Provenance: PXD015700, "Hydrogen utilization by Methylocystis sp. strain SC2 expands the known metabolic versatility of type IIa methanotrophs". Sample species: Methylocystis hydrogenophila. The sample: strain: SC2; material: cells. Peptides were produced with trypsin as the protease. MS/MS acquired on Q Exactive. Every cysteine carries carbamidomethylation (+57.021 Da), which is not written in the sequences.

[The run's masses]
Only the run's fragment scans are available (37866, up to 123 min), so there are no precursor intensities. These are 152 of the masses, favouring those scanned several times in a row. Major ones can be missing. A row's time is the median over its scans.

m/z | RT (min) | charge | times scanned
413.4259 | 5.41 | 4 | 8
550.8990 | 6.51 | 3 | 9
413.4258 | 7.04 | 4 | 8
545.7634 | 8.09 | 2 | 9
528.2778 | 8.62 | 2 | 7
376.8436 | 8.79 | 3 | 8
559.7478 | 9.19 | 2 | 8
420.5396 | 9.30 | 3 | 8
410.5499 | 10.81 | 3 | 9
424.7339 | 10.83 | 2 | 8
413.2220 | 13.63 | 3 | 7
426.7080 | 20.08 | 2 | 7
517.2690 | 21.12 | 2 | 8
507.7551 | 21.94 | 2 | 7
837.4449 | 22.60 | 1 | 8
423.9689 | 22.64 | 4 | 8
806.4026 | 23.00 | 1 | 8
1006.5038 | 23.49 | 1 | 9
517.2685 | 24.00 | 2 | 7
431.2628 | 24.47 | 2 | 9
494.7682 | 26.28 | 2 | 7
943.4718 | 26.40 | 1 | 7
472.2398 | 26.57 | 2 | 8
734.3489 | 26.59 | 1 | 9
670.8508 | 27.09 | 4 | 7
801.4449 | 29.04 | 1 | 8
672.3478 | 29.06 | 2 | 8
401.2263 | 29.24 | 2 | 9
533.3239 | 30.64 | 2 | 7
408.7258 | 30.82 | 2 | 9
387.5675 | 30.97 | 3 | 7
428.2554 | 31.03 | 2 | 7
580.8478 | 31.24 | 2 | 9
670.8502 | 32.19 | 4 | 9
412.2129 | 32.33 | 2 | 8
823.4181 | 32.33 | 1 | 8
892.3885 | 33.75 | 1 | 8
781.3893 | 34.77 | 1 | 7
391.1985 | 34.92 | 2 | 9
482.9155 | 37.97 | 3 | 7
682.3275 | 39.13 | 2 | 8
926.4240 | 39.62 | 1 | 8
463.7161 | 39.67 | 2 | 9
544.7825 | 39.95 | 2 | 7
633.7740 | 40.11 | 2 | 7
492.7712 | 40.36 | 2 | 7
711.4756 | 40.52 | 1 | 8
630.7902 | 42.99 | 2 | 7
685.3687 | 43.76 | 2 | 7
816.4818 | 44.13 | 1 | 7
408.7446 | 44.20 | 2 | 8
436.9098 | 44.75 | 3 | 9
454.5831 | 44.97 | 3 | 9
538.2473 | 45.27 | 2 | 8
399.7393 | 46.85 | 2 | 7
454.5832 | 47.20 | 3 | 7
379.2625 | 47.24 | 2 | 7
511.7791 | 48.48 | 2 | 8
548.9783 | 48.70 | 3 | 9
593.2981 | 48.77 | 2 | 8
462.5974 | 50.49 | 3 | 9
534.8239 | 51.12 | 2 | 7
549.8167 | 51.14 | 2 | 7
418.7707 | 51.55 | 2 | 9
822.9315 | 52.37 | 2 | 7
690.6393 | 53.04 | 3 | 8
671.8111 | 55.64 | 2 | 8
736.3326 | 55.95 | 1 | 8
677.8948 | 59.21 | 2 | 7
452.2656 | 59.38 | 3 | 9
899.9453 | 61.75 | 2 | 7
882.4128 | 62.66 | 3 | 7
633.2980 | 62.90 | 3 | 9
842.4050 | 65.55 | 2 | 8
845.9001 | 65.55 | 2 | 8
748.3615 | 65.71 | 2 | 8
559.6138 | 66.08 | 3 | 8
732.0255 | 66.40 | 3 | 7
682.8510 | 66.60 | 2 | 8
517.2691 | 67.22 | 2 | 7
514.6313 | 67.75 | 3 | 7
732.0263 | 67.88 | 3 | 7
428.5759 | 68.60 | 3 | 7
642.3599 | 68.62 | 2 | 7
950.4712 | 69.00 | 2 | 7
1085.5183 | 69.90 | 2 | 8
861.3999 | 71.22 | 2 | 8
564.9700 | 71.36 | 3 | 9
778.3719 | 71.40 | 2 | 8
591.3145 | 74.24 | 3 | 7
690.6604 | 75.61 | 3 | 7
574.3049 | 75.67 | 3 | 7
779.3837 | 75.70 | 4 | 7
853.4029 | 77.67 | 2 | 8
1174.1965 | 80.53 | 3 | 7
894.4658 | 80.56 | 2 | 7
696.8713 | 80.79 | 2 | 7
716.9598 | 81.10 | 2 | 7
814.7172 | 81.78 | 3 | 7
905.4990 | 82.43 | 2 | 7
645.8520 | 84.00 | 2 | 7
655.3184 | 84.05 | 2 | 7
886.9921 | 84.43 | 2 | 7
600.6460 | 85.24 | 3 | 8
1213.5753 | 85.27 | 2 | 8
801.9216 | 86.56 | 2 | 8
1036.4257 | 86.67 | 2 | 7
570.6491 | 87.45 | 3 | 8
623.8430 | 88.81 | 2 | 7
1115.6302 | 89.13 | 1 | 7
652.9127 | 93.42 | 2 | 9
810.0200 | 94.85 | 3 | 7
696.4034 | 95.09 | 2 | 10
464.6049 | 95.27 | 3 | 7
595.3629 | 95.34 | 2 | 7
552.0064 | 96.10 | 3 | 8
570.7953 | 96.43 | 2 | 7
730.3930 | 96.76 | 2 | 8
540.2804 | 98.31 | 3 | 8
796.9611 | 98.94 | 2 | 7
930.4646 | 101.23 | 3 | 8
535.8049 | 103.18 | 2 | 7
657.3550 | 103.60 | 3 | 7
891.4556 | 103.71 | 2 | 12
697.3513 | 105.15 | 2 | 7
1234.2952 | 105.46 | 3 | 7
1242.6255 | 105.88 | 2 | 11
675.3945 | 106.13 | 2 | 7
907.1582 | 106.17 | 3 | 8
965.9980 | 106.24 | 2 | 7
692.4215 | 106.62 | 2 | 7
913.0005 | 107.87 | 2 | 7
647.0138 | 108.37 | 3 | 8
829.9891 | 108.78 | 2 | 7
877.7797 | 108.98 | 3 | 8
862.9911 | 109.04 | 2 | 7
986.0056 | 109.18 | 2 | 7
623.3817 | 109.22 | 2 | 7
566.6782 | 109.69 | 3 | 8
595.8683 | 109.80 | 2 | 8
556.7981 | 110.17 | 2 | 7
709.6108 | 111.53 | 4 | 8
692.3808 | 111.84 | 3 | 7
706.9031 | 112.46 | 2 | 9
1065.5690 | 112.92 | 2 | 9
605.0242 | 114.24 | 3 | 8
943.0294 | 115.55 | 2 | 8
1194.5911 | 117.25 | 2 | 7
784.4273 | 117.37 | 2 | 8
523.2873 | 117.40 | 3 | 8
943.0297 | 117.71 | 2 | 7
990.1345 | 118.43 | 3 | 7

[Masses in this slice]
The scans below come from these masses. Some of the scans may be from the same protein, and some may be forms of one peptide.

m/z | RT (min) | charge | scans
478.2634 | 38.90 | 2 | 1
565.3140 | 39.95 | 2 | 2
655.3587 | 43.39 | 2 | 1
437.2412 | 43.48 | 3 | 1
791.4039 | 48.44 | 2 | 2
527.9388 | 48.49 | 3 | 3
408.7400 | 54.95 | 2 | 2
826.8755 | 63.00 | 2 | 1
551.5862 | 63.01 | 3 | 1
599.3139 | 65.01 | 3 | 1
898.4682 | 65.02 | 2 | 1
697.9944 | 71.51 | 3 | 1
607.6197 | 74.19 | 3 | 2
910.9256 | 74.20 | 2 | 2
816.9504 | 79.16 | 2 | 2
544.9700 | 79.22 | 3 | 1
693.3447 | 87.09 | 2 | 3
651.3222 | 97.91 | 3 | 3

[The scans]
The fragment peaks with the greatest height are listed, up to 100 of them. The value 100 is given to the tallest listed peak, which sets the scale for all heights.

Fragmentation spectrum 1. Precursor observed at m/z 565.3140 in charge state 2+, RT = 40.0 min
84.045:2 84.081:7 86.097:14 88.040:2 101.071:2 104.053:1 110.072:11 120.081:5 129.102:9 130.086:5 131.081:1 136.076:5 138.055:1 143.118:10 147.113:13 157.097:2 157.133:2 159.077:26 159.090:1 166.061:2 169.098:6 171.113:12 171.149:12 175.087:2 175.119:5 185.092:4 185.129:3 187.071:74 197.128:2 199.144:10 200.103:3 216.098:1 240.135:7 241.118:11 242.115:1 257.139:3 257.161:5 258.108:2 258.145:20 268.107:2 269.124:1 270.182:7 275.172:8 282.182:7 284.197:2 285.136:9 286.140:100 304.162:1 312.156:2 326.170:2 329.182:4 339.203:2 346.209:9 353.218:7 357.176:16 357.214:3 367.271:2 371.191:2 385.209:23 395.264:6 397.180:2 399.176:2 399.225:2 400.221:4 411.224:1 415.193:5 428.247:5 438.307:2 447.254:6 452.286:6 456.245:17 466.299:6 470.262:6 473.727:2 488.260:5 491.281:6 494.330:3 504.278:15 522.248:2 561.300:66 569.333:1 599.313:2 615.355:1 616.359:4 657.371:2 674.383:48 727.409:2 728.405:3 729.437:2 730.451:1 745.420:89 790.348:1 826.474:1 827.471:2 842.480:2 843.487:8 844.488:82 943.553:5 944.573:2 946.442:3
First choice: DAVVALGGTAQK
Certainty: 99%
Source protein: Aconitate hydratase (acnA, A0ABX6EJ83, Methylocystis rosea)
Peak identities: 286.14 [b_3], 745.42 [y_8], 844.49 [y_9], 187.07 [b_2], 561.30 [y_6], 674.38 [y_7], 159.08 [a_2], 385.21 [b_4], 258.15 [a_3], 456.25 [b_5], 504.28 [y_5], 86.10 [L/I immonium], 147.11 [y_1], 171.15 [VV-CO internal], 171.11 [AV internal], 143.12 [AV-CO internal], 199.14 [VV internal], 129.10 [y_1-H2O], 346.21 [y_3], 275.17 [y_2], 270.18 [AVV internal], 84.08 [K-NH3 immonium], 447.25 [y_4], 130.09 [y_1-NH3], 257.16 [y_2-H2O], 943.55 [y_10], 428.25 [a_5], 329.18 [y_3-NH3], 185.13 [AL internal], 200.10 [AQ internal], 357.21 [a_4], 157.13 [AL-CO internal], 84.05 [Q-NH3 immonium], 284.20 [VAL internal], 101.07 [Q immonium], 727.41 [y_8-H2O], 88.04 [a_1], 216.10 [GGT internal], 569.33 [b_6], 826.47 [y_9-H2O]

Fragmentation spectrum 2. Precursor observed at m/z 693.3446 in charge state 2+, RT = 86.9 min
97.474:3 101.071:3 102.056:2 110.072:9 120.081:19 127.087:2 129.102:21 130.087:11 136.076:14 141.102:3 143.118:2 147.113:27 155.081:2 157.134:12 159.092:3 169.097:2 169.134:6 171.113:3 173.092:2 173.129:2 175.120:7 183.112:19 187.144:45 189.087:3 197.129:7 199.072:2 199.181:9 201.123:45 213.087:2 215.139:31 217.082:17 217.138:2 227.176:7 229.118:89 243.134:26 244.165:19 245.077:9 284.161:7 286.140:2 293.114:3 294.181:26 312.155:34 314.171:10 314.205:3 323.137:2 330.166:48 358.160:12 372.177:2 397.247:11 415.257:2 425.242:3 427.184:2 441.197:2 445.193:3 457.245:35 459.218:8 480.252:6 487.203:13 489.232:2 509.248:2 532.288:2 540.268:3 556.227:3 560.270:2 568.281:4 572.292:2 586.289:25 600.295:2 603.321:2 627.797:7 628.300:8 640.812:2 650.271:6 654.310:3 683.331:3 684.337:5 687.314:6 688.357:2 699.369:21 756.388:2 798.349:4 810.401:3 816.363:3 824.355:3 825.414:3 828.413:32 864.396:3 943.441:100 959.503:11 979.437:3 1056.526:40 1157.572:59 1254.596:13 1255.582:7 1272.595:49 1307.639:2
First choice: IDTLDELEYFK
Certainty: 99%
Source protein: Aconitate hydratase (acnA, A0ABX6EJ83, Methylocystis rosea)
Peak identities: 943.44 [y_7], 229.12 [b_2], 1157.57 [y_9], 1272.60 [y_10], 330.17 [b_3], 187.14 [TL-CO internal], 201.12 [a_2], 1056.53 [y_8], 457.25 [y_3], 312.16 [b_3-H2O], 828.41 [y_6], 215.14 [TL internal], 147.11 [y_1], 243.13 [EL internal], 294.18 [y_2], 586.29 [y_4], 129.10 [y_1-H2O], 699.37 [y_5], 120.08 [F immonium], 217.08 [DT internal], 136.08 [Y immonium], 487.20 [DELE internal], 1254.60 [y_10-H2O], 358.16 [LDE internal], 130.09 [y_1-NH3], 245.08 [DE internal], 628.30 [y_10-H2O++ 13C], 1255.58 [y_10-NH3], 197.13 [TL-H2O internal], 627.80 [y_10-H2O++], 687.31 [b_6], 684.34 [p-H2O++], 568.28 [y_4-H2O], 189.09 [DT-CO internal], 425.24 [b_4-H2O], 810.40 [y_6-H2O], 445.19 [DTLD internal], 540.27 [b_5-H2O], 293.11 [EY internal], 199.07 [DT-H2O internal], 372.18 [ELE internal], 102.06 [E immonium]

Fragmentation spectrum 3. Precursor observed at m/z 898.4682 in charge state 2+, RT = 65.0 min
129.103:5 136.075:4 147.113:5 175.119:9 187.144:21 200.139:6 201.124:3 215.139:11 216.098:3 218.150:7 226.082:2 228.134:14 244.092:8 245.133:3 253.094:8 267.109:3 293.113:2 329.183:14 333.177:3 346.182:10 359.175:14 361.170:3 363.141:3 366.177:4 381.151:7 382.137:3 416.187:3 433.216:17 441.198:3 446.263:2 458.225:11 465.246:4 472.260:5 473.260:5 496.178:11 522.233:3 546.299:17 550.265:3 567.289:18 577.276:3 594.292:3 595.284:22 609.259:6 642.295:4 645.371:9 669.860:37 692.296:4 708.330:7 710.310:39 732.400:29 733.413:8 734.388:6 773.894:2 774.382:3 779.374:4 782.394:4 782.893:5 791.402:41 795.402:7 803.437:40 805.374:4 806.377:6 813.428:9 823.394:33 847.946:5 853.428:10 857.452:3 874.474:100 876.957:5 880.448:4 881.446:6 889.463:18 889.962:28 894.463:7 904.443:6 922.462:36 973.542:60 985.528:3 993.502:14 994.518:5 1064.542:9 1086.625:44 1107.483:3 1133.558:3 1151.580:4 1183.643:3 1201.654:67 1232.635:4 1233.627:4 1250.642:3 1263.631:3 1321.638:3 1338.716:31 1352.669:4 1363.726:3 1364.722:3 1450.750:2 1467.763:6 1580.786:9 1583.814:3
First choice: TINEHDLVAASVLSGNR
Certainty: 99%
Source protein: Aconitate hydratase (acnA, A0ABX6EJ83, Methylocystis rosea)
Peak identities: 874.47 [y_9], 1201.65 [y_12], 973.54 [y_10], 1086.63 [y_11], 791.40 [y_15++], 803.44 [y_8], 710.31 [b_6], 669.86 [y_13++], 922.46 [b_8], 823.39 [b_7], 1338.72 [y_13], 732.40 [y_7], 889.96 [p-NH3++], 595.28 [b_5], 187.14 [a_2], 889.46 [p-H2O++], 567.29 [b_11-H2O++], 546.30 [y_5], 433.22 [y_4], 993.50 [b_9], 228.13 [IN internal], 329.18 [b_3], 496.18 [NEHD internal], 215.14 [b_2], 458.23 [b_4], 346.18 [y_3], 1064.54 [b_10], 645.37 [y_6], 175.12 [y_1], 244.09 [NE internal], 253.09 [HD internal], 381.15 [NEH internal], 894.46 [a_8], 795.40 [a_7], 734.39 [y_14++], 200.14 [IN-CO internal], 1467.76 [y_14], 782.89 [y_15-NH3++], 847.95 [y_16++], 366.18 [HDL internal], 1233.63 [b_12-H2O 13C], 782.39 [y_15-H2O++], 465.25 [HDLV internal], 692.30 [b_6-H2O], 1232.64 [b_12-H2O], 1151.58 [b_11], 1364.72 [b_13 13C], 1363.73 [b_13], 216.10 [NE-CO internal], 857.45 [y_9-NH3], 577.28 [b_5-H2O], 1183.64 [y_12-H2O], 416.19 [y_4-NH3], 363.14 [NEH-H2O internal], 382.14 [EHD internal], 201.12 [LS internal], 1133.56 [b_11-H2O], 441.20 [b_4-NH3], 1250.64 [b_12], 267.11 [EH internal], 226.08 [NE-H2O internal], 1450.75 [b_14]

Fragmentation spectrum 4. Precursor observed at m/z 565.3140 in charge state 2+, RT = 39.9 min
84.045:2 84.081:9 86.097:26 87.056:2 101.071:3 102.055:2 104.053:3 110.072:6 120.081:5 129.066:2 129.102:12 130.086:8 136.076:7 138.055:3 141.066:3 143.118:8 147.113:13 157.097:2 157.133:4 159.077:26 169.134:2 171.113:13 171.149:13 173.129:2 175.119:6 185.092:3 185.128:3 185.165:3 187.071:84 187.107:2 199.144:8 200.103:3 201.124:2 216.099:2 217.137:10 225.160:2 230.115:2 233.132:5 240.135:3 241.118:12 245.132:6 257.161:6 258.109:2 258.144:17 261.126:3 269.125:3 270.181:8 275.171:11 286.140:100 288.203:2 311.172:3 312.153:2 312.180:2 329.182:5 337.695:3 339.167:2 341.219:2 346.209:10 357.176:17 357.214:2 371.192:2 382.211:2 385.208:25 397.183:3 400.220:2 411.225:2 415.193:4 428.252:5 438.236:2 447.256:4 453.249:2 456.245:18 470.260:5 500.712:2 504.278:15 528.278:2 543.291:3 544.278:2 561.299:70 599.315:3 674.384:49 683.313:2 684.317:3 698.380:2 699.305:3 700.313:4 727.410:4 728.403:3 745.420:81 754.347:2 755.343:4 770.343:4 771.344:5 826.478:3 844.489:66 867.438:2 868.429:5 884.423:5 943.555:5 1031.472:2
The same precursor as scan 1 and at about the same time. Recurring here: that scan's y_3, y_4, y_5, y_6, y_7, y_8, y_9 and y_10.
First choice: DAVVALGGTAQK
Certainty: 99%
Source protein: Aconitate hydratase (acnA, A0ABX6EJ83, Methylocystis rosea)
Peak identities: 286.14 [b_3], 187.07 [b_2], 745.42 [y_8], 561.30 [y_6], 844.49 [y_9], 674.38 [y_7], 159.08 [a_2], 86.10 [L/I immonium], 385.21 [b_4], 456.25 [b_5], 258.14 [a_3], 504.28 [y_5], 171.15 [VV-CO internal], 171.11 [AV internal], 147.11 [y_1], 129.10 [y_1-H2O], 275.17 [y_2], 346.21 [y_3], 84.08 [K-NH3 immonium], 199.14 [VV internal], 143.12 [AV-CO internal], 270.18 [AVV internal], 130.09 [y_1-NH3], 257.16 [y_2-H2O], 329.18 [y_3-NH3], 428.25 [a_5], 943.56 [y_10], 157.13 [AL-CO internal], 727.41 [y_8-H2O], 447.26 [y_4], 200.10 [AQ internal], 101.07 [Q immonium], 185.13 [AL internal], 337.70 [y_7++], 826.48 [y_9-H2O], 543.29 [y_6-H2O], 544.28 [y_6-NH3], 357.21 [a_4], 341.22 [AVVA internal], 438.24 [b_5-H2O], 216.10 [GGT internal], 84.05 [Q-NH3 immonium], 230.12 [GTA internal]

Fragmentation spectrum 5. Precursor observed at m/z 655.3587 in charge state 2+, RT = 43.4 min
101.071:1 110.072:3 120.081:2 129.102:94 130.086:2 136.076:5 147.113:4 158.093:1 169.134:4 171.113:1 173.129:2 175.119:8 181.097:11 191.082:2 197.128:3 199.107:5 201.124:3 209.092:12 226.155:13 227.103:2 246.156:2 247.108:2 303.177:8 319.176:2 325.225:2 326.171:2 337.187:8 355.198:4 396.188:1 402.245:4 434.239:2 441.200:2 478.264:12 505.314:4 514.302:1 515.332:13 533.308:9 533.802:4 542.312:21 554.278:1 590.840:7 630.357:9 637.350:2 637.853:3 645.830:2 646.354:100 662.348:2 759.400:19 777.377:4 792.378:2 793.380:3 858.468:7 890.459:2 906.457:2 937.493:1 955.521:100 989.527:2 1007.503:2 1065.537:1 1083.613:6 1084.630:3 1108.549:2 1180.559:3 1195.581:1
First choice: EPKPVEDIVGAR
Certainty: 99%
Source protein: Aconitate hydratase (acnA, A0ABX6EJ83, Methylocystis rosea)
Peak identities: 646.35 [p-H2O++], 955.52 [y_9], 542.31 [y_10++], 759.40 [y_7], 226.16 [PK internal], 515.33 [y_5], 209.09 [b_2-H2O], 478.26 [y_9++], 630.36 [y_6], 533.31 [b_5-H2O], 337.19 [b_3-H2O], 175.12 [y_1], 303.18 [y_3], 858.47 [y_8], 590.84 [y_11++], 1083.61 [y_10], 199.11 [a_2], 777.38 [b_7-H2O], 402.25 [y_4], 355.20 [b_3], 169.13 [PV-CO internal], 533.80 [y_10-NH3++], 197.13 [PV internal], 227.10 [b_2], 434.24 [b_4-H2O], 441.20 [PVED internal], 325.23 [KPV internal], 890.46 [b_8-H2O], 662.35 [b_6-H2O], 989.53 [b_9-H2O], 326.17 [PVE internal], 246.16 [y_2], 158.09 [y_1-NH3], 554.28 [PVEDI internal]

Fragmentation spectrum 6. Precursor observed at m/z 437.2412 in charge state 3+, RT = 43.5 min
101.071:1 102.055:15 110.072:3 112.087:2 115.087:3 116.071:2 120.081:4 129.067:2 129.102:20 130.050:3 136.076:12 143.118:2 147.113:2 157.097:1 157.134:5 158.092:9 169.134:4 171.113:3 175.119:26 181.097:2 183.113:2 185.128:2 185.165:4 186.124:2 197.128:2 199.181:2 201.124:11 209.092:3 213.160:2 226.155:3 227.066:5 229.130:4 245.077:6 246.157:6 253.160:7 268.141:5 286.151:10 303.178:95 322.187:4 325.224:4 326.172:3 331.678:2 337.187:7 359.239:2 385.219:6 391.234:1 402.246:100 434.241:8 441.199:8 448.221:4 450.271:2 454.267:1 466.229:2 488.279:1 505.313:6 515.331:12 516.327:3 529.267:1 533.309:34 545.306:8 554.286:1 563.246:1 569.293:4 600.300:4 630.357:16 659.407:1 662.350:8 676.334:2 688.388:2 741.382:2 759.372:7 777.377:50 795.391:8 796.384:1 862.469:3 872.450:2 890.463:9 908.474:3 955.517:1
The same neutral mass as scan 5, at another charge and at about the same time. Recurring here: scan 5's y_1, y_2, y_3, y_4, y_5, y_6 and y_9.
First choice: EPKPVEDIVGAR
Certainty: 99%
Source protein: Aconitate hydratase (acnA, A0ABX6EJ83, Methylocystis rosea)
Peak identities: 402.25 [y_4], 303.18 [y_3], 777.38 [b_7-H2O], 533.31 [b_5-H2O], 175.12 [y_1], 129.10 [VG-CO internal], 630.36 [y_6], 102.06 [a_1], 515.33 [y_5], 286.15 [y_3-NH3], 890.46 [b_8-H2O], 158.09 [y_1-NH3], 434.24 [b_4-H2O], 662.35 [b_6-H2O], 441.20 [PVED internal], 795.39 [b_7], 337.19 [b_3-H2O], 385.22 [y_4-NH3], 245.08 [ED internal], 246.16 [y_2], 227.07 [ED-H2O internal], 169.13 [PV-CO internal], 185.17 [IV-CO internal], 325.22 [KPV internal], 229.13 [y_2-NH3], 209.09 [b_2-H2O], 226.16 [PK internal], 908.47 [b_8], 326.17 [PVE internal], 741.38 [y_7-H2O], 197.13 [PV internal], 112.09 [R-NH3 immonium], 213.16 [IV internal], 331.68 [b_6-H2O++], 129.07 [GA internal], 157.10 [VG internal], 454.27 [KPVE internal], 554.29 [PVEDI internal], 955.52 [y_9], 101.07 [GA-CO internal]

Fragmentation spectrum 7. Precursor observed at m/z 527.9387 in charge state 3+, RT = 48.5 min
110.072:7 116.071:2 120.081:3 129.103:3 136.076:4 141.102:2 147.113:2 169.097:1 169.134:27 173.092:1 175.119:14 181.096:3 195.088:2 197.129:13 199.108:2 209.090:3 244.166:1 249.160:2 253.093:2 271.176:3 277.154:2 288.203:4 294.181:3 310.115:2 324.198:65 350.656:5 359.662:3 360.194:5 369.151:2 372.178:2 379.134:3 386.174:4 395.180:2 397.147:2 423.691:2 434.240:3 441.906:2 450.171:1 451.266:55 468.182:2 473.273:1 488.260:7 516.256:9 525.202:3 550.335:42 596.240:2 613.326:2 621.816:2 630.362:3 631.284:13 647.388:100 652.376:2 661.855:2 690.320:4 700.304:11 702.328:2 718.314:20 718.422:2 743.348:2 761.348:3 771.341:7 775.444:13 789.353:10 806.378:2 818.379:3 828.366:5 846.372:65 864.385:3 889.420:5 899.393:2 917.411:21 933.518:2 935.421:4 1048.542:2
First choice: EPLGHDSAGAPVYLR
Certainty: 99%
Source protein: Aconitate hydratase (acnA, A0ABX6EJ83, Methylocystis rosea)
Peak identities: 647.39 [y_5], 324.20 [y_5++], 846.37 [b_9-H2O], 451.27 [y_3], 550.34 [y_4], 169.13 [PV-CO internal], 917.41 [b_10-H2O], 718.31 [b_7-H2O], 175.12 [y_1], 631.28 [b_6-H2O], 775.44 [y_7], 197.13 [PV internal], 789.35 [b_8-H2O], 516.26 [b_5-H2O], 110.07 [H immonium], 360.19 [PVY internal], 288.20 [y_2], 935.42 [b_10], 136.08 [Y immonium], 359.66 [b_7-H2O++], 630.36 [y_5-NH3], 434.24 [y_3-NH3], 271.18 [y_2-NH3], 209.09 [b_2-H2O], 864.39 [b_9], 397.15 [GHDS internal], 1048.54 [y_10], 423.69 [b_9-H2O++], 141.10 [AP-CO internal], 195.09 [GH internal], 310.12 [GHD internal], 199.11 [a_2], 718.42 [y_6], 249.16 [YL-CO internal], 395.18 [b_8-H2O++], 621.82 [y_12++], 253.09 [HD internal], 277.15 [YL internal], 933.52 [y_9], 169.10 [AP internal], 473.27 [PVYL internal]

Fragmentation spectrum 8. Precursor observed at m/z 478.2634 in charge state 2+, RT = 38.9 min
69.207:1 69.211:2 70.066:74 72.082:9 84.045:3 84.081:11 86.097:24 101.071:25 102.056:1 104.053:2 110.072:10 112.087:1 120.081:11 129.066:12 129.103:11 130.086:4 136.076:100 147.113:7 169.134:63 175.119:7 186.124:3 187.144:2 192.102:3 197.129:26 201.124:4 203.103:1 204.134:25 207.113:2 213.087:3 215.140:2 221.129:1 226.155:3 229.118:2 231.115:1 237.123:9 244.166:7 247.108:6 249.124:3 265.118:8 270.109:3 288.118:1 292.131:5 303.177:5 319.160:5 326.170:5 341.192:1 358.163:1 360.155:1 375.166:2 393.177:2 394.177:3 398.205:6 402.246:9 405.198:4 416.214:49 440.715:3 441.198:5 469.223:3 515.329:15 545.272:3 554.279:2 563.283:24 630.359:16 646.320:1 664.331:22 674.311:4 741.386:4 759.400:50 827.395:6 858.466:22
Compared with scan 6, this peptide measures about 354.19 Da lighter. Recurring here: that scan's y_1, y_3, y_4, y_5 and y_6. Shifted by that mass: scan 6's b_7 to 441.20 (b_4 here), b_8 to 554.28 (b_5 here).
First choice: PVEDIVGAR
Certainty: 99%
Source protein: Aconitate hydratase (acnA, A0ABX6EJ83, Methylocystis rosea)
Peak identities: 70.07 [P immonium], 169.13 [a_2], 759.40 [y_7], 197.13 [b_2], 101.07 [GA-CO internal], 86.10 [L/I immonium], 858.47 [y_8], 630.36 [y_6], 515.33 [y_5], 129.07 [GA internal], 72.08 [V immonium], 402.25 [y_4], 175.12 [y_1], 441.20 [b_4], 326.17 [b_3], 303.18 [y_3], 201.12 [VE-CO internal], 741.39 [y_7-H2O], 84.05 [E-H2O immonium], 229.12 [VE internal], 554.28 [b_5], 102.06 [E immonium], 358.16 [EDI internal], 112.09 [R-NH3 immonium]

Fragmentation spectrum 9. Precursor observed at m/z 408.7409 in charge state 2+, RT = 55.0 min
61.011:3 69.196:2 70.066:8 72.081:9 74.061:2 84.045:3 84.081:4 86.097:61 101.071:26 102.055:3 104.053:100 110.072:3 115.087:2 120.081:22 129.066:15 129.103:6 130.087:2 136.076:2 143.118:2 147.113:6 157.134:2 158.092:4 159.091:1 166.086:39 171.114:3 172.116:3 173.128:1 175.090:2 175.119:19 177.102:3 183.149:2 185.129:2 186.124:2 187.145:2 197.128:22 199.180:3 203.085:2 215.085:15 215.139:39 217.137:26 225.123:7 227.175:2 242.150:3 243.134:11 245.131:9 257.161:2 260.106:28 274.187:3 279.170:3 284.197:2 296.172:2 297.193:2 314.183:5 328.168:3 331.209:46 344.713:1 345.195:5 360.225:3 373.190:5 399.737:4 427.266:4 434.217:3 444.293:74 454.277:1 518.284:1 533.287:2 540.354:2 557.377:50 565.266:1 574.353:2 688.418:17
First choice: GAMLLGVR
Certainty: 99%
Source protein: a variant or close relative of Aconitate hydratase (acnA, A0ABX6EJ83, Methylocystis rosea)
Peak identities: 104.05 [M immonium], 444.29 [y_4], 86.10 [L/I immonium], 557.38 [y_5], 331.21 [y_3], 260.11 [b_3], 101.07 [a_2], 217.14 [ML-CO internal], 175.12 [y_1], 688.42 [y_6], 129.07 [b_2], 245.13 [ML internal], 72.08 [V immonium], 345.20 [a_4], 373.19 [b_4], 314.18 [y_3-NH3], 399.74 [p-H2O++], 427.27 [y_4-NH3], 158.09 [y_1-NH3], 199.18 [LL-CO internal], 274.19 [y_2], 171.11 [LG internal], 284.20 [LLG internal], 143.12 [LG-CO internal], 257.16 [y_2-NH3], 227.18 [LL internal], 540.35 [y_5-NH3], 175.09 [AM-CO internal], 203.09 [AM internal], 344.71 [y_6++]

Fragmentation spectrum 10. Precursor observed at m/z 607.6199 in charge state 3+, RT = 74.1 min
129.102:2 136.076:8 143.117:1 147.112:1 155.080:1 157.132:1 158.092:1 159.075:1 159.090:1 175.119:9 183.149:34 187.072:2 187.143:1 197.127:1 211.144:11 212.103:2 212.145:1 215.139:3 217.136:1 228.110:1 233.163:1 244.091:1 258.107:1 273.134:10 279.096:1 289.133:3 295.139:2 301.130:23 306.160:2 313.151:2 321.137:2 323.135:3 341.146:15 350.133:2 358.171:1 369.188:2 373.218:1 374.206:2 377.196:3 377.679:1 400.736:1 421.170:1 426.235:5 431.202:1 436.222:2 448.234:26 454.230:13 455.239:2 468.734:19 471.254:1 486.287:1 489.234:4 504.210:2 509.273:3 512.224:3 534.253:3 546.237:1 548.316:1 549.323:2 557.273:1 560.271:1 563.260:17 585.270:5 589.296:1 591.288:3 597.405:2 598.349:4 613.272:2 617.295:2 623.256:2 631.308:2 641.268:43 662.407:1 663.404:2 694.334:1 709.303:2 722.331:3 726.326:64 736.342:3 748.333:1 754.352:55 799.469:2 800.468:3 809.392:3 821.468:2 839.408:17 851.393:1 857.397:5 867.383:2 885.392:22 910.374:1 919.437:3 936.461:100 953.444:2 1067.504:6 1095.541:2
First choice: HYPGGEIMPIYDAAMR
Certainty: 99%
Source protein: a variant or close relative of Aconitate hydratase (acnA, A0ABX6EJ83, Methylocystis rosea)
Peak identities: 936.46 [y_8], 726.33 [y_6], 754.35 [b_7], 641.27 [b_6], 183.15 [PI-CO internal], 448.23 [y_4], 301.13 [b_2], 885.39 [b_8], 468.73 [y_8++], 839.41 [y_7], 563.26 [y_5], 341.15 [PGGE internal], 454.23 [PGGEI internal], 211.14 [PI internal], 273.13 [a_2], 175.12 [y_1], 136.08 [Y immonium], 1067.50 [y_9], 585.27 [PGGEIM internal], 857.40 [a_8], 489.23 [PIYD internal], 512.22 [b_5], 377.20 [y_3], 736.34 [b_7-H2O], 919.44 [y_8-NH3], 289.13 [y_2-NH3], 534.25 [y_9++], 212.10 [PGG internal], 306.16 [y_2], 613.27 [a_6], 709.30 [y_6-NH3], 631.31 [PIYDAA internal], 187.07 [GE internal], 321.14 [b_6++], 623.26 [b_6-H2O], 374.21 [PIY internal], 350.13 [YDA internal], 867.38 [b_8-H2O], 279.10 [YD internal], 258.11 [DAA internal], 560.27 [PIYDA internal], 155.08 [PG internal], 377.68 [b_7++], 546.24 [y_5-NH3], 158.09 [y_1-NH3], 421.17 [YDAA internal], 431.20 [y_4-NH3], 244.09 [GGE internal], 159.08 [GE-CO internal], 212.15 [PI internal 13C]

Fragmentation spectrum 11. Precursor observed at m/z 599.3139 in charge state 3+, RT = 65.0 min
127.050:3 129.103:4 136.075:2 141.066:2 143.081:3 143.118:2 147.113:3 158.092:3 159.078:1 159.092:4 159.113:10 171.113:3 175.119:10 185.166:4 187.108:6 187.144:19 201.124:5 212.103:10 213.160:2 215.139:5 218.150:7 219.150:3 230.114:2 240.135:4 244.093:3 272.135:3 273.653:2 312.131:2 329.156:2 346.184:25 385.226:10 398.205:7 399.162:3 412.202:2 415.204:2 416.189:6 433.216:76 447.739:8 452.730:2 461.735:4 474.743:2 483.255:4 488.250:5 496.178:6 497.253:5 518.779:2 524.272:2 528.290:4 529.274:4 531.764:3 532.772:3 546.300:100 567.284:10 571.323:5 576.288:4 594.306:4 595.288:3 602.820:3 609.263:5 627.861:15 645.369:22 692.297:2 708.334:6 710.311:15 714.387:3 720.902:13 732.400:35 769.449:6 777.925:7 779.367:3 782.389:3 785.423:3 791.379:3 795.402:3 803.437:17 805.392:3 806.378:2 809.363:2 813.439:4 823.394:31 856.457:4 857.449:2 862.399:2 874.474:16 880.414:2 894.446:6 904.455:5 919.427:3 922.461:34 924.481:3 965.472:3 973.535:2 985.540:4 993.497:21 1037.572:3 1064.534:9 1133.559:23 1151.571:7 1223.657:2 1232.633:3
Same neutral mass as scan 3, at another charge and at about the same time. Shared peaks include scan 3's y_3, y_4, y_5, y_6, y_7, y_8, y_9 and y_10.
First choice: TINEHDLVAASVLSGNR
Certainty: 99%
Source protein: Aconitate hydratase (acnA, A0ABX6EJ83, Methylocystis rosea)
Peak identities: 546.30 [y_5], 433.22 [y_4], 732.40 [y_7], 922.46 [b_8], 823.39 [b_7], 346.18 [y_3], 1133.56 [b_11-H2O], 645.37 [y_6], 993.50 [b_9], 187.14 [a_2], 803.44 [y_8], 874.47 [y_9], 710.31 [b_6], 175.12 [y_1], 159.11 [SV-CO internal], 567.28 [b_11-H2O++], 212.10 [AAS-H2O internal], 1064.53 [b_10], 1151.57 [b_11], 187.11 [SV internal], 416.19 [y_4-NH3], 496.18 [NEHD internal], 497.25 [b_9++], 488.25 [b_9-H2O++], 201.12 [LS internal], 904.46 [b_8-H2O], 215.14 [b_2], 856.46 [y_9-H2O], 529.27 [y_5-NH3], 528.29 [y_5-H2O], 576.29 [b_11++], 185.17 [LV-CO internal], 461.74 [b_8++], 795.40 [a_7], 272.14 [y_2-NH3], 1232.63 [b_12-H2O], 785.42 [y_8-H2O], 595.29 [b_5], 532.77 [b_10++], 171.11 [VA internal], 158.09 [y_1-NH3], 143.08 [AA internal], 244.09 [NE internal], 714.39 [y_7-H2O], 412.20 [b_7++], 273.65 [y_5++], 143.12 [VA-CO internal], 230.11 [AAS internal], 329.16 [y_3-NH3], 857.45 [y_9-NH3], 415.20 [y_4-H2O], 692.30 [b_6-H2O], 973.54 [y_10], 452.73 [b_8-H2O++], 141.07 [AS-H2O internal], 213.16 [LV internal], 159.08 [AS internal]

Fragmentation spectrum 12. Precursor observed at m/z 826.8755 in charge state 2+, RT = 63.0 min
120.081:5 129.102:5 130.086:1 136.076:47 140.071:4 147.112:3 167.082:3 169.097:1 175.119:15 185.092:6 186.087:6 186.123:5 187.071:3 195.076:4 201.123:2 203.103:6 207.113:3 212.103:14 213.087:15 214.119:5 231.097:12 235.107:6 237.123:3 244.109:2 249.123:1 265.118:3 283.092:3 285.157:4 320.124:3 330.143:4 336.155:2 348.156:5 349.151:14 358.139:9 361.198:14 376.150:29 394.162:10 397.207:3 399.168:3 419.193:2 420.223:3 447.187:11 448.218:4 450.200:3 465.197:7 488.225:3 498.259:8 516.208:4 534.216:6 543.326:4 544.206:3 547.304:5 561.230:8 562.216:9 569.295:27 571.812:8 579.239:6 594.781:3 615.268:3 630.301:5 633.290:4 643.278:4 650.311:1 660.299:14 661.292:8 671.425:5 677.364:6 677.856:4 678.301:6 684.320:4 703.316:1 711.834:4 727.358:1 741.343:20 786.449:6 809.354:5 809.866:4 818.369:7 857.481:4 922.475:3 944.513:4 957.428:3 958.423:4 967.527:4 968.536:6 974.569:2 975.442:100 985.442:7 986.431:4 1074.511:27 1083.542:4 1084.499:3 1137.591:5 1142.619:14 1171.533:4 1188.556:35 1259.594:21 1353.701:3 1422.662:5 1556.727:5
First choice: ETYANVFSGDAHWR
Certainty: 99%
Source protein: Aconitate hydratase (acnA, A0ABX6EJ83, Methylocystis rosea)
Peak identities: 975.44 [y_8], 136.08 [Y immonium], 1188.56 [y_10], 376.15 [b_3-H2O], 1074.51 [y_9], 569.30 [y_4], 1259.59 [y_11], 741.34 [y_6], 213.09 [b_2-H2O], 175.12 [y_1], 349.15 [YAN internal], 660.30 [b_6-H2O], 361.20 [y_2], 231.10 [b_2], 447.19 [b_4-H2O], 394.16 [b_3], 562.22 [b_5-NH3], 498.26 [y_3], 561.23 [b_5-H2O], 818.37 [p-NH3++], 465.20 [b_4], 186.09 [AN internal], 203.10 [a_2], 579.24 [b_5], 235.11 [YA internal], 186.12 [NV-CO internal], 120.08 [F immonium], 1422.66 [y_12], 214.12 [NV internal], 630.30 [y_11++], 448.22 [YANV internal], 684.32 [y_5], 1171.53 [y_10-NH3], 285.16 [ANV internal], 711.83 [y_12++], 958.42 [y_8-NH3], 207.11 [YA-CO internal], 187.07 [DA internal], 957.43 [y_8-H2O], 594.78 [y_10++], 265.12 [TY internal], 237.12 [TY-CO internal], 488.23 [y_8++], 450.20 [TYAN internal], 336.16 [TYA internal], 703.32 [y_12-NH3++]

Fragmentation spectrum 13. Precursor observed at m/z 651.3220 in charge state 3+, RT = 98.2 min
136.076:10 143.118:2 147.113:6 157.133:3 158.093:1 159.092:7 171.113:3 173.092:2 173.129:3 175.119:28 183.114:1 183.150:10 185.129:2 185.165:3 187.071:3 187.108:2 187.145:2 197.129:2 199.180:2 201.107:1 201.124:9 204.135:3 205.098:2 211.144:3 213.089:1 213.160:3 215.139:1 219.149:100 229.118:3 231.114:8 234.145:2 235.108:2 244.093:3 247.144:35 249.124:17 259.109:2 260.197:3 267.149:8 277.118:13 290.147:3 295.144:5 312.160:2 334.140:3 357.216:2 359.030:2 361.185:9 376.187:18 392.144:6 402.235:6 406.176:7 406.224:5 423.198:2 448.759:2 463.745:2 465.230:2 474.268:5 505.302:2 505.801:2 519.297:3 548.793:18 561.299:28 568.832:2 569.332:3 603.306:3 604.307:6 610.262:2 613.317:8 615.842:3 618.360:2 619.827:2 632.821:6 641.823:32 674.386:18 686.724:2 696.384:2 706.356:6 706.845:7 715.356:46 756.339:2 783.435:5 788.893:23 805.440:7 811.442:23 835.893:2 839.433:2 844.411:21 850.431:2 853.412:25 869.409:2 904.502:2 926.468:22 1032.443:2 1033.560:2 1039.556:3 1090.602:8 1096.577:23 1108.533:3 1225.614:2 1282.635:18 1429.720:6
First choice: FVEFFGEGLDHLSLADR
Certainty: 99%
Source protein: Aconitate hydratase (acnA, A0ABX6EJ83, Methylocystis rosea)
Peak identities: 219.15 [a_2], 715.36 [y_13++], 247.14 [b_2], 641.82 [y_12++], 175.12 [y_1], 561.30 [y_5], 853.41 [y_15++], 1096.58 [y_10], 811.44 [y_7], 788.89 [y_14++], 926.47 [y_8], 844.41 [y_15-H2O++], 548.79 [y_10++], 674.39 [y_6], 376.19 [b_3], 1282.64 [y_12], 249.12 [EF-CO internal], 277.12 [EF internal], 361.19 [y_3], 201.12 [LS internal], 267.15 [FF-CO internal], 613.32 [y_11++], 706.85 [y_13-NH3++], 1429.72 [y_13], 604.31 [y_11-H2O++], 706.36 [y_13-H2O++], 632.82 [y_12-H2O++], 406.22 [y_7++], 474.27 [y_4], 295.14 [FF internal], 334.14 [FGE internal], 229.12 [VE internal], 187.07 [GE internal], 157.13 [LA-CO internal], 171.11 [GL internal], 244.09 [GEG internal], 290.15 [y_2], 173.13 [LS-CO internal], 1039.56 [y_9], 259.11 [EF-H2O internal], 205.10 [FG internal], 1225.61 [y_11], 463.75 [y_8++], 143.12 [GL-CO internal], 185.13 [LA internal], 423.20 [GLDH internal], 183.11 [LS-H2O internal], 158.09 [y_1-NH3]

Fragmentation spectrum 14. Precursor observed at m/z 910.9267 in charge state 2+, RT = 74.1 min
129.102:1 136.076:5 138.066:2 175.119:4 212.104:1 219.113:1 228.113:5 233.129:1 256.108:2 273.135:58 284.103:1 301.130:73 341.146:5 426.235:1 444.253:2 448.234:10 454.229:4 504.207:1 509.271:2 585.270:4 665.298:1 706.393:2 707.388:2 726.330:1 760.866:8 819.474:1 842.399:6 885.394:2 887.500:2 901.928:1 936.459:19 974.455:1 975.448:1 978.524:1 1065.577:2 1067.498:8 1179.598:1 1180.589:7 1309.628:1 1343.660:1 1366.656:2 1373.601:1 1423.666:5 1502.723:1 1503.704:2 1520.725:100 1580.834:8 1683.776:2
Same neutral mass as scan 10, in a different charge state and at about the same time. Recurring here: that scan's b_2, b_8, y_1, y_4, y_6, y_8 and y_9.
First choice: HYPGGEIMPIYDAAMR
Certainty: 99%
Source protein: a variant or close relative of Aconitate hydratase (acnA, A0ABX6EJ83, Methylocystis rosea)
Peak identities: 1520.73 [y_14], 301.13 [b_2], 273.14 [a_2], 936.46 [y_8], 448.23 [y_4], 1067.50 [y_9], 760.87 [y_14++], 1180.59 [y_10], 842.40 [y_15++], 341.15 [PGGE internal], 1423.67 [y_13], 136.08 [Y immonium], 585.27 [PGGEIM internal], 175.12 [y_1], 454.23 [PGGEI internal], 1366.66 [y_12], 1683.78 [y_15], 1503.70 [y_14-NH3], 885.39 [b_8], 901.93 [p-H2O++], 212.10 [PGG internal], 1309.63 [y_11], 726.33 [y_6], 1502.72 [y_14-H2O]

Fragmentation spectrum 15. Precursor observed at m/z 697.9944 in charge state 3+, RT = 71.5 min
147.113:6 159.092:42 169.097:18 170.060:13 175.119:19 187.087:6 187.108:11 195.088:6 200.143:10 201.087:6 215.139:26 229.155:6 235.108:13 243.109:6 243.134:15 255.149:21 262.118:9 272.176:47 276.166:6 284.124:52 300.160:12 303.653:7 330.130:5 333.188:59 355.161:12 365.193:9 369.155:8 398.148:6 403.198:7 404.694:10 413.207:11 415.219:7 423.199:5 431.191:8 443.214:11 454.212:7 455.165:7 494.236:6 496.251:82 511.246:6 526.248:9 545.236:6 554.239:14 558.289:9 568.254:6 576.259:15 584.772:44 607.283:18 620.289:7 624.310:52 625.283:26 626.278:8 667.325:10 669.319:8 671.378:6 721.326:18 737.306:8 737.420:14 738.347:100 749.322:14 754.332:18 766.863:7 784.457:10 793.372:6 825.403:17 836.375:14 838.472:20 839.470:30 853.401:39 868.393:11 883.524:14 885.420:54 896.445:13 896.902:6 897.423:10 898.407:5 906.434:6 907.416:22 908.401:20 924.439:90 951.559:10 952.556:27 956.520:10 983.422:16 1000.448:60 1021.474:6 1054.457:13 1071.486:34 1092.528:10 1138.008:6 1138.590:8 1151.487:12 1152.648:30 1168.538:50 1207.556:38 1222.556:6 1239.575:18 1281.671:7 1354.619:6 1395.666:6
First choice: WLMEHGVAPADFNQYGTR
Certainty: 99%
Source protein: Aconitate hydratase (acnA, A0ABX6EJ83, Methylocystis rosea)
Peak identities: 738.35 [y_6], 924.44 [b_8], 496.25 [y_4], 1000.45 [y_8], 333.19 [y_3], 885.42 [y_7], 624.31 [y_5], 284.12 [PAD internal], 1168.54 [y_10], 272.18 [a_2], 584.77 [y_10++], 159.09 [W immonium], 853.40 [b_7], 1207.56 [b_11], 1071.49 [y_9], 175.12 [y_1], 607.28 [y_5-NH3], 1239.58 [y_11], 721.33 [y_6-NH3], 754.33 [b_6], 169.10 [AP internal], 825.40 [a_7], 983.42 [y_8-NH3], 576.26 [y_10-NH3++], 896.45 [a_8], 1054.46 [y_9-NH3], 355.16 [APAD internal], 868.39 [y_7-NH3], 443.21 [y_7++], 1092.53 [b_10], 262.12 [FN internal], 365.19 [HGVA internal], 431.19 [PADF internal], 766.86 [y_14++], 620.29 [y_11++], 303.65 [y_5-H2O++], 545.24 [PADFN internal], 1354.62 [b_12], 896.90 [y_16++], 243.11 [NQ internal], 398.15 [MEH internal], 195.09 [HG internal], 906.43 [b_8-H2O], 1395.67 [y_13], 276.17 [y_2], 1222.56 [y_11-NH3], 511.25 [b_9++], 423.20 [EHGV internal]

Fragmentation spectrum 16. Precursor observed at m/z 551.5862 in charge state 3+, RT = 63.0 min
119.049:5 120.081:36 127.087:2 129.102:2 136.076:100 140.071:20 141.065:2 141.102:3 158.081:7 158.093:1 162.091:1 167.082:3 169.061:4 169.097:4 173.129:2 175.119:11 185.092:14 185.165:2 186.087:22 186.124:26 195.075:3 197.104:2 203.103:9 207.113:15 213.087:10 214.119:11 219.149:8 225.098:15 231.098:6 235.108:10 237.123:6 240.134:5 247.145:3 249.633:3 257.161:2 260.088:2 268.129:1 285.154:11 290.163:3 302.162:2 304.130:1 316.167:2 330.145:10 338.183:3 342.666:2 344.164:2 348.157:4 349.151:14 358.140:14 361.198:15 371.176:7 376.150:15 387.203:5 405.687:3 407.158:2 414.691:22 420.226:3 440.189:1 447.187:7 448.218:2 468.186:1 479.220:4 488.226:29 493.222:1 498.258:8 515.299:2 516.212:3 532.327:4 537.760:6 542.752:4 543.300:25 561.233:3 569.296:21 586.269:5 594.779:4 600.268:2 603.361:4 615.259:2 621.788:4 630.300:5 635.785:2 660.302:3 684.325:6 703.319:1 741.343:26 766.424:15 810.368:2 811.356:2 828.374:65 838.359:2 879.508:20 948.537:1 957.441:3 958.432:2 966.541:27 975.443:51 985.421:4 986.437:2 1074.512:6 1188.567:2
Same neutral mass as scan 12, in a different charge state and at about the same time. Recurring here: scan 12's y_4, y_5, y_6, y_8, y_8++, y_9, y_10++ and y_11++.
First choice: ETYANVFSGDAHWR
Certainty: 99%
Source protein: Aconitate hydratase (acnA, A0ABX6EJ83, Methylocystis rosea)
Peak identities: 136.08 [Y immonium], 828.37 [y_7], 975.44 [y_8], 120.08 [F immonium], 488.23 [y_8++], 741.34 [y_6], 186.12 [NV-CO internal], 414.69 [y_7++], 186.09 [AN internal], 569.30 [y_4], 361.20 [y_2], 207.11 [YA-CO internal], 376.15 [b_3-H2O], 349.15 [YAN internal], 175.12 [y_1], 214.12 [NV internal], 285.15 [y_4++], 235.11 [YA internal], 213.09 [b_2-H2O], 203.10 [a_2], 498.26 [y_3], 219.15 [VF-CO internal], 371.18 [y_6++], 447.19 [b_4-H2O], 537.76 [y_9++], 1074.51 [y_9], 684.33 [y_5], 231.10 [b_2], 586.27 [y_10-NH3++], 630.30 [y_11++], 594.78 [y_10++], 479.22 [y_8-H2O++], 621.79 [y_11-NH3++], 660.30 [b_6-H2O], 247.15 [VF internal], 561.23 [b_5-H2O], 957.44 [y_8-H2O], 249.63 [y_3++], 405.69 [y_7-H2O++], 810.37 [y_7-H2O], 811.36 [y_7-NH3], 342.67 [y_5++], 448.22 [YANV internal], 260.09 [SGD internal], 407.16 [FSGD internal], 158.09 [y_1-NH3], 703.32 [y_12-NH3++]
Likely co-fragmented peptide: HSIYAPFLR (2+), giving 225.10 [b_2], 338.18 [b_3], 532.33 [y_4], 603.36 [y_5], 766.42 [y_6], 879.51 [y_7], 966.54 [y_8]

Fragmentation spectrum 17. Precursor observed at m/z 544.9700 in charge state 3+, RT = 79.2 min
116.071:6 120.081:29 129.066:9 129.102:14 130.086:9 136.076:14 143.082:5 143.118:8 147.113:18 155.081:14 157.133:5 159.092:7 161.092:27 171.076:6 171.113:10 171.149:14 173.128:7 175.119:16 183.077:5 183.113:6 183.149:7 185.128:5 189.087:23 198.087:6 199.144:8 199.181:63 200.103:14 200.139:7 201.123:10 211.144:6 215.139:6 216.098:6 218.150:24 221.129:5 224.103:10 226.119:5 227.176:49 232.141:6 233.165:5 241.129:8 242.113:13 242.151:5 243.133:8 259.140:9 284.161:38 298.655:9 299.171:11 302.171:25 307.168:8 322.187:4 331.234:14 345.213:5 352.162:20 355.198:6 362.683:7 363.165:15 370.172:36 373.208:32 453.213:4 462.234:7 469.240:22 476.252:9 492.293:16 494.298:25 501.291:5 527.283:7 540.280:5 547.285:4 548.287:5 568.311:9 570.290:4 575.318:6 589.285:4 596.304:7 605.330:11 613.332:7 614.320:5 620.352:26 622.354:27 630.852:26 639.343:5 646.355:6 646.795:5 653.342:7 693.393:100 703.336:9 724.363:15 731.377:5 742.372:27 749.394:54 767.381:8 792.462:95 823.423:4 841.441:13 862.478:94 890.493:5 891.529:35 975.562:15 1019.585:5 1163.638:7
First choice: TSLAPGSQVVAQYLAK
Certainty: 99%
Source protein: Aconitate hydratase (acnA, A0ABX6EJ83, Methylocystis rosea)
Peak identities: 693.39 [y_6], 792.46 [y_7], 284.16 [b_3-H2O], 370.17 [PGSQ internal], 891.53 [y_8], 373.21 [b_4], 742.37 [b_8], 622.35 [y_5], 161.09 [a_2], 630.85 [y_12++], 302.17 [b_3], 494.30 [y_4], 218.15 [y_2], 189.09 [b_2], 469.24 [PGSQV internal], 147.11 [y_1], 363.17 [AQY internal], 724.36 [b_8-H2O], 331.23 [y_3], 129.10 [y_1-H2O], 136.08 [Y immonium], 155.08 [PG internal], 200.10 [AQ internal], 171.15 [VV-CO internal], 242.11 [PGS internal], 841.44 [b_9], 605.33 [y_5-NH3], 299.17 [VAQ internal], 201.12 [y_2-NH3], 224.10 [PGS-H2O internal], 171.11 [VA internal], 130.09 [y_1-NH3], 476.25 [AQYL internal], 568.31 [PGSQVV internal], 199.14 [VV internal], 143.12 [VA-CO internal], 596.30 [b_7-H2O], 200.14 [y_2-H2O], 462.23 [VAQY internal], 1163.64 [y_11], 527.28 [b_6], 171.08 [b_2-H2O], 355.20 [b_4-H2O], 198.09 [SQ-H2O internal], 216.10 [SQ internal], 185.13 [LA internal], 226.12 [APG internal], 345.21 [a_4], 157.13 [LA-CO internal], 1019.59 [y_9], 614.32 [b_7], 823.42 [b_9-H2O]

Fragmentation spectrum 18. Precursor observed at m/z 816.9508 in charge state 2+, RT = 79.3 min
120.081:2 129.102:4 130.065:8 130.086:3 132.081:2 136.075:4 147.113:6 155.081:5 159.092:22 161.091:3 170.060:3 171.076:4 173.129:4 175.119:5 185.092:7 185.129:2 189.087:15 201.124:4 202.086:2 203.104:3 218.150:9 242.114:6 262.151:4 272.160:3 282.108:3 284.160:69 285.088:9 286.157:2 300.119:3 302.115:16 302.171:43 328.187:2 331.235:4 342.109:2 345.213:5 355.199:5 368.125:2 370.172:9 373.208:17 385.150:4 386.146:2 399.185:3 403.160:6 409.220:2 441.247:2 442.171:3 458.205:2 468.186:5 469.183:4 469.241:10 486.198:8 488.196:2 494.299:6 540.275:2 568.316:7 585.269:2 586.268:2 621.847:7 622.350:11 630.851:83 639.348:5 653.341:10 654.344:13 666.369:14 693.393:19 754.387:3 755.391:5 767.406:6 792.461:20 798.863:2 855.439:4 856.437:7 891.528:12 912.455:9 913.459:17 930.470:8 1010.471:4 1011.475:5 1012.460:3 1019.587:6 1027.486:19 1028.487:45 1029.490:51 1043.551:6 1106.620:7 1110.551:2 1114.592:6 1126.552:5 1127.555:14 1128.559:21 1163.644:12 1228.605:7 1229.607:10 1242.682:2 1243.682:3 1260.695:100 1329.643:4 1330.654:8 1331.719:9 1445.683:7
Same neutral mass as scan 17, in a different charge state and at about the same time. Recurring here: that scan's y_4, y_5, y_6, y_7, y_8, y_9, y_11 and y_12++.
First choice: TSLAPGSQVVAQYLAK
Certainty: 99%
Source protein: Aconitate hydratase (acnA, A0ABX6EJ83, Methylocystis rosea)
Peak identities: 1260.70 [y_12], 630.85 [y_12++], 284.16 [b_3-H2O], 302.17 [b_3], 792.46 [y_7], 693.39 [y_6], 373.21 [b_4], 189.09 [b_2], 666.37 [y_13++], 891.53 [y_8], 1163.64 [y_11], 622.35 [y_5], 469.24 [PGSQV internal], 370.17 [PGSQ internal], 218.15 [y_2], 621.85 [y_12-H2O++], 1106.62 [y_10], 242.11 [PGS internal], 1019.59 [y_9], 494.30 [y_4], 147.11 [y_1], 345.21 [a_4], 355.20 [b_4-H2O], 155.08 [PG internal], 331.24 [y_3], 171.08 [b_2-H2O], 201.12 [y_2-NH3], 136.08 [Y immonium], 129.10 [y_1-H2O], 161.09 [a_2], 130.09 [y_1-NH3], 272.16 [SLA internal], 1243.68 [y_12-H2O 13C], 1242.68 [y_12-H2O], 185.13 [LA internal]

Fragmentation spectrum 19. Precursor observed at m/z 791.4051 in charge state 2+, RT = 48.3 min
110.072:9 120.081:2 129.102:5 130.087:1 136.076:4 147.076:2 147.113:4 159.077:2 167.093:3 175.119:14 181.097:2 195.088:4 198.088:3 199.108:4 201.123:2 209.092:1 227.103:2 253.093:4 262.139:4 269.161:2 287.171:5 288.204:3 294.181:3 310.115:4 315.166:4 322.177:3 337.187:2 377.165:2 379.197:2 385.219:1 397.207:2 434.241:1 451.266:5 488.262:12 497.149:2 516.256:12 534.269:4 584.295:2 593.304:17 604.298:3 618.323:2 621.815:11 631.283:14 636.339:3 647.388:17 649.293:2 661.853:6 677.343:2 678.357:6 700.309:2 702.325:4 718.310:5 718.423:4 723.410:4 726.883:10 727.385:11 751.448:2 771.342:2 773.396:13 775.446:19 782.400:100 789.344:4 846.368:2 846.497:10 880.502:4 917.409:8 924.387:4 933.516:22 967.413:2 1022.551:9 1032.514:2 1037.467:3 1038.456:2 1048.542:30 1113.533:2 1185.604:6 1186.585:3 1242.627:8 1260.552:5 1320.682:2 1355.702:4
Same neutral mass as scan 7, in a different charge state and at about the same time. Shared peaks include that scan's y_2, y_3, y_5, y_6, y_7, y_9, y_10 and y_12++.
First choice: EPLGHDSAGAPVYLR
Certainty: 99%
Source protein: Aconitate hydratase (acnA, A0ABX6EJ83, Methylocystis rosea)
Peak identities: 782.40 [p-H2O++], 1048.54 [y_10], 933.52 [y_9], 775.45 [y_7], 647.39 [y_5], 593.30 [y_11++], 631.28 [b_6-H2O], 175.12 [y_1], 516.26 [b_5-H2O], 727.39 [y_14++ 13C], 621.82 [y_12++], 726.88 [y_14++], 110.07 [H immonium], 917.41 [b_10-H2O], 1242.63 [y_12], 678.36 [y_13++], 1185.60 [y_11], 718.31 [b_7-H2O], 451.27 [y_3], 199.11 [a_2], 195.09 [GH internal], 534.27 [b_5], 253.09 [HD internal], 136.08 [Y immonium], 718.42 [y_6], 310.12 [GHD internal], 1355.70 [y_13], 322.18 [b_3-H2O], 288.20 [y_2], 167.09 [GH-CO internal], 379.20 [b_4-H2O], 649.29 [b_6], 227.10 [b_2], 1113.53 [b_12-H2O], 584.30 [y_11-H2O++], 397.21 [b_4], 846.37 [b_9-H2O], 159.08 [SA internal], 434.24 [y_3-NH3], 209.09 [b_2-H2O]

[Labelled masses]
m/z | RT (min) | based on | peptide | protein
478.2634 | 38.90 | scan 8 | PVEDIVGAR | acnA
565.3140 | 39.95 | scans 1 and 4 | DAVVALGGTAQK | acnA
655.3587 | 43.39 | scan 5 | EPKPVEDIVGAR | acnA
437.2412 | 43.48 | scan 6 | EPKPVEDIVGAR | acnA
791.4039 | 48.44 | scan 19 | EPLGHDSAGAPVYLR | acnA
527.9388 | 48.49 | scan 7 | EPLGHDSAGAPVYLR | acnA
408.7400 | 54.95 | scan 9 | GAMLLGVR | a variant or close relative of acnA
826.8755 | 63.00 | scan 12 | ETYANVFSGDAHWR | acnA
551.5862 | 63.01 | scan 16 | ETYANVFSGDAHWR | acnA
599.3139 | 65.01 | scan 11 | TINEHDLVAASVLSGNR | acnA
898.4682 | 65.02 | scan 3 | TINEHDLVAASVLSGNR | acnA
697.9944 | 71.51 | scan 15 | WLMEHGVAPADFNQYGTR | acnA
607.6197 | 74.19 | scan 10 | HYPGGEIMPIYDAAMR | a variant or close relative of acnA
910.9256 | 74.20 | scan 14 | HYPGGEIMPIYDAAMR | a variant or close relative of acnA
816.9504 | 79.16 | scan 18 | TSLAPGSQVVAQYLAK | acnA
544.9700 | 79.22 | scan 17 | TSLAPGSQVVAQYLAK | acnA
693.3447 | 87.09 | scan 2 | IDTLDELEYFK | acnA
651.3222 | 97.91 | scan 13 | FVEFFGEGLDHLSLADR | acnA

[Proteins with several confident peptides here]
- Scans 1, 2, 3, 4, 5, 6, 7, 8, 9, 10, 11, 12, 13, 14, 15, 16, 17, 18 and 19: 12 peptides of Aconitate hydratase (acnA, A0ABX6EJ83, Methylocystis rosea) or of its close relatives.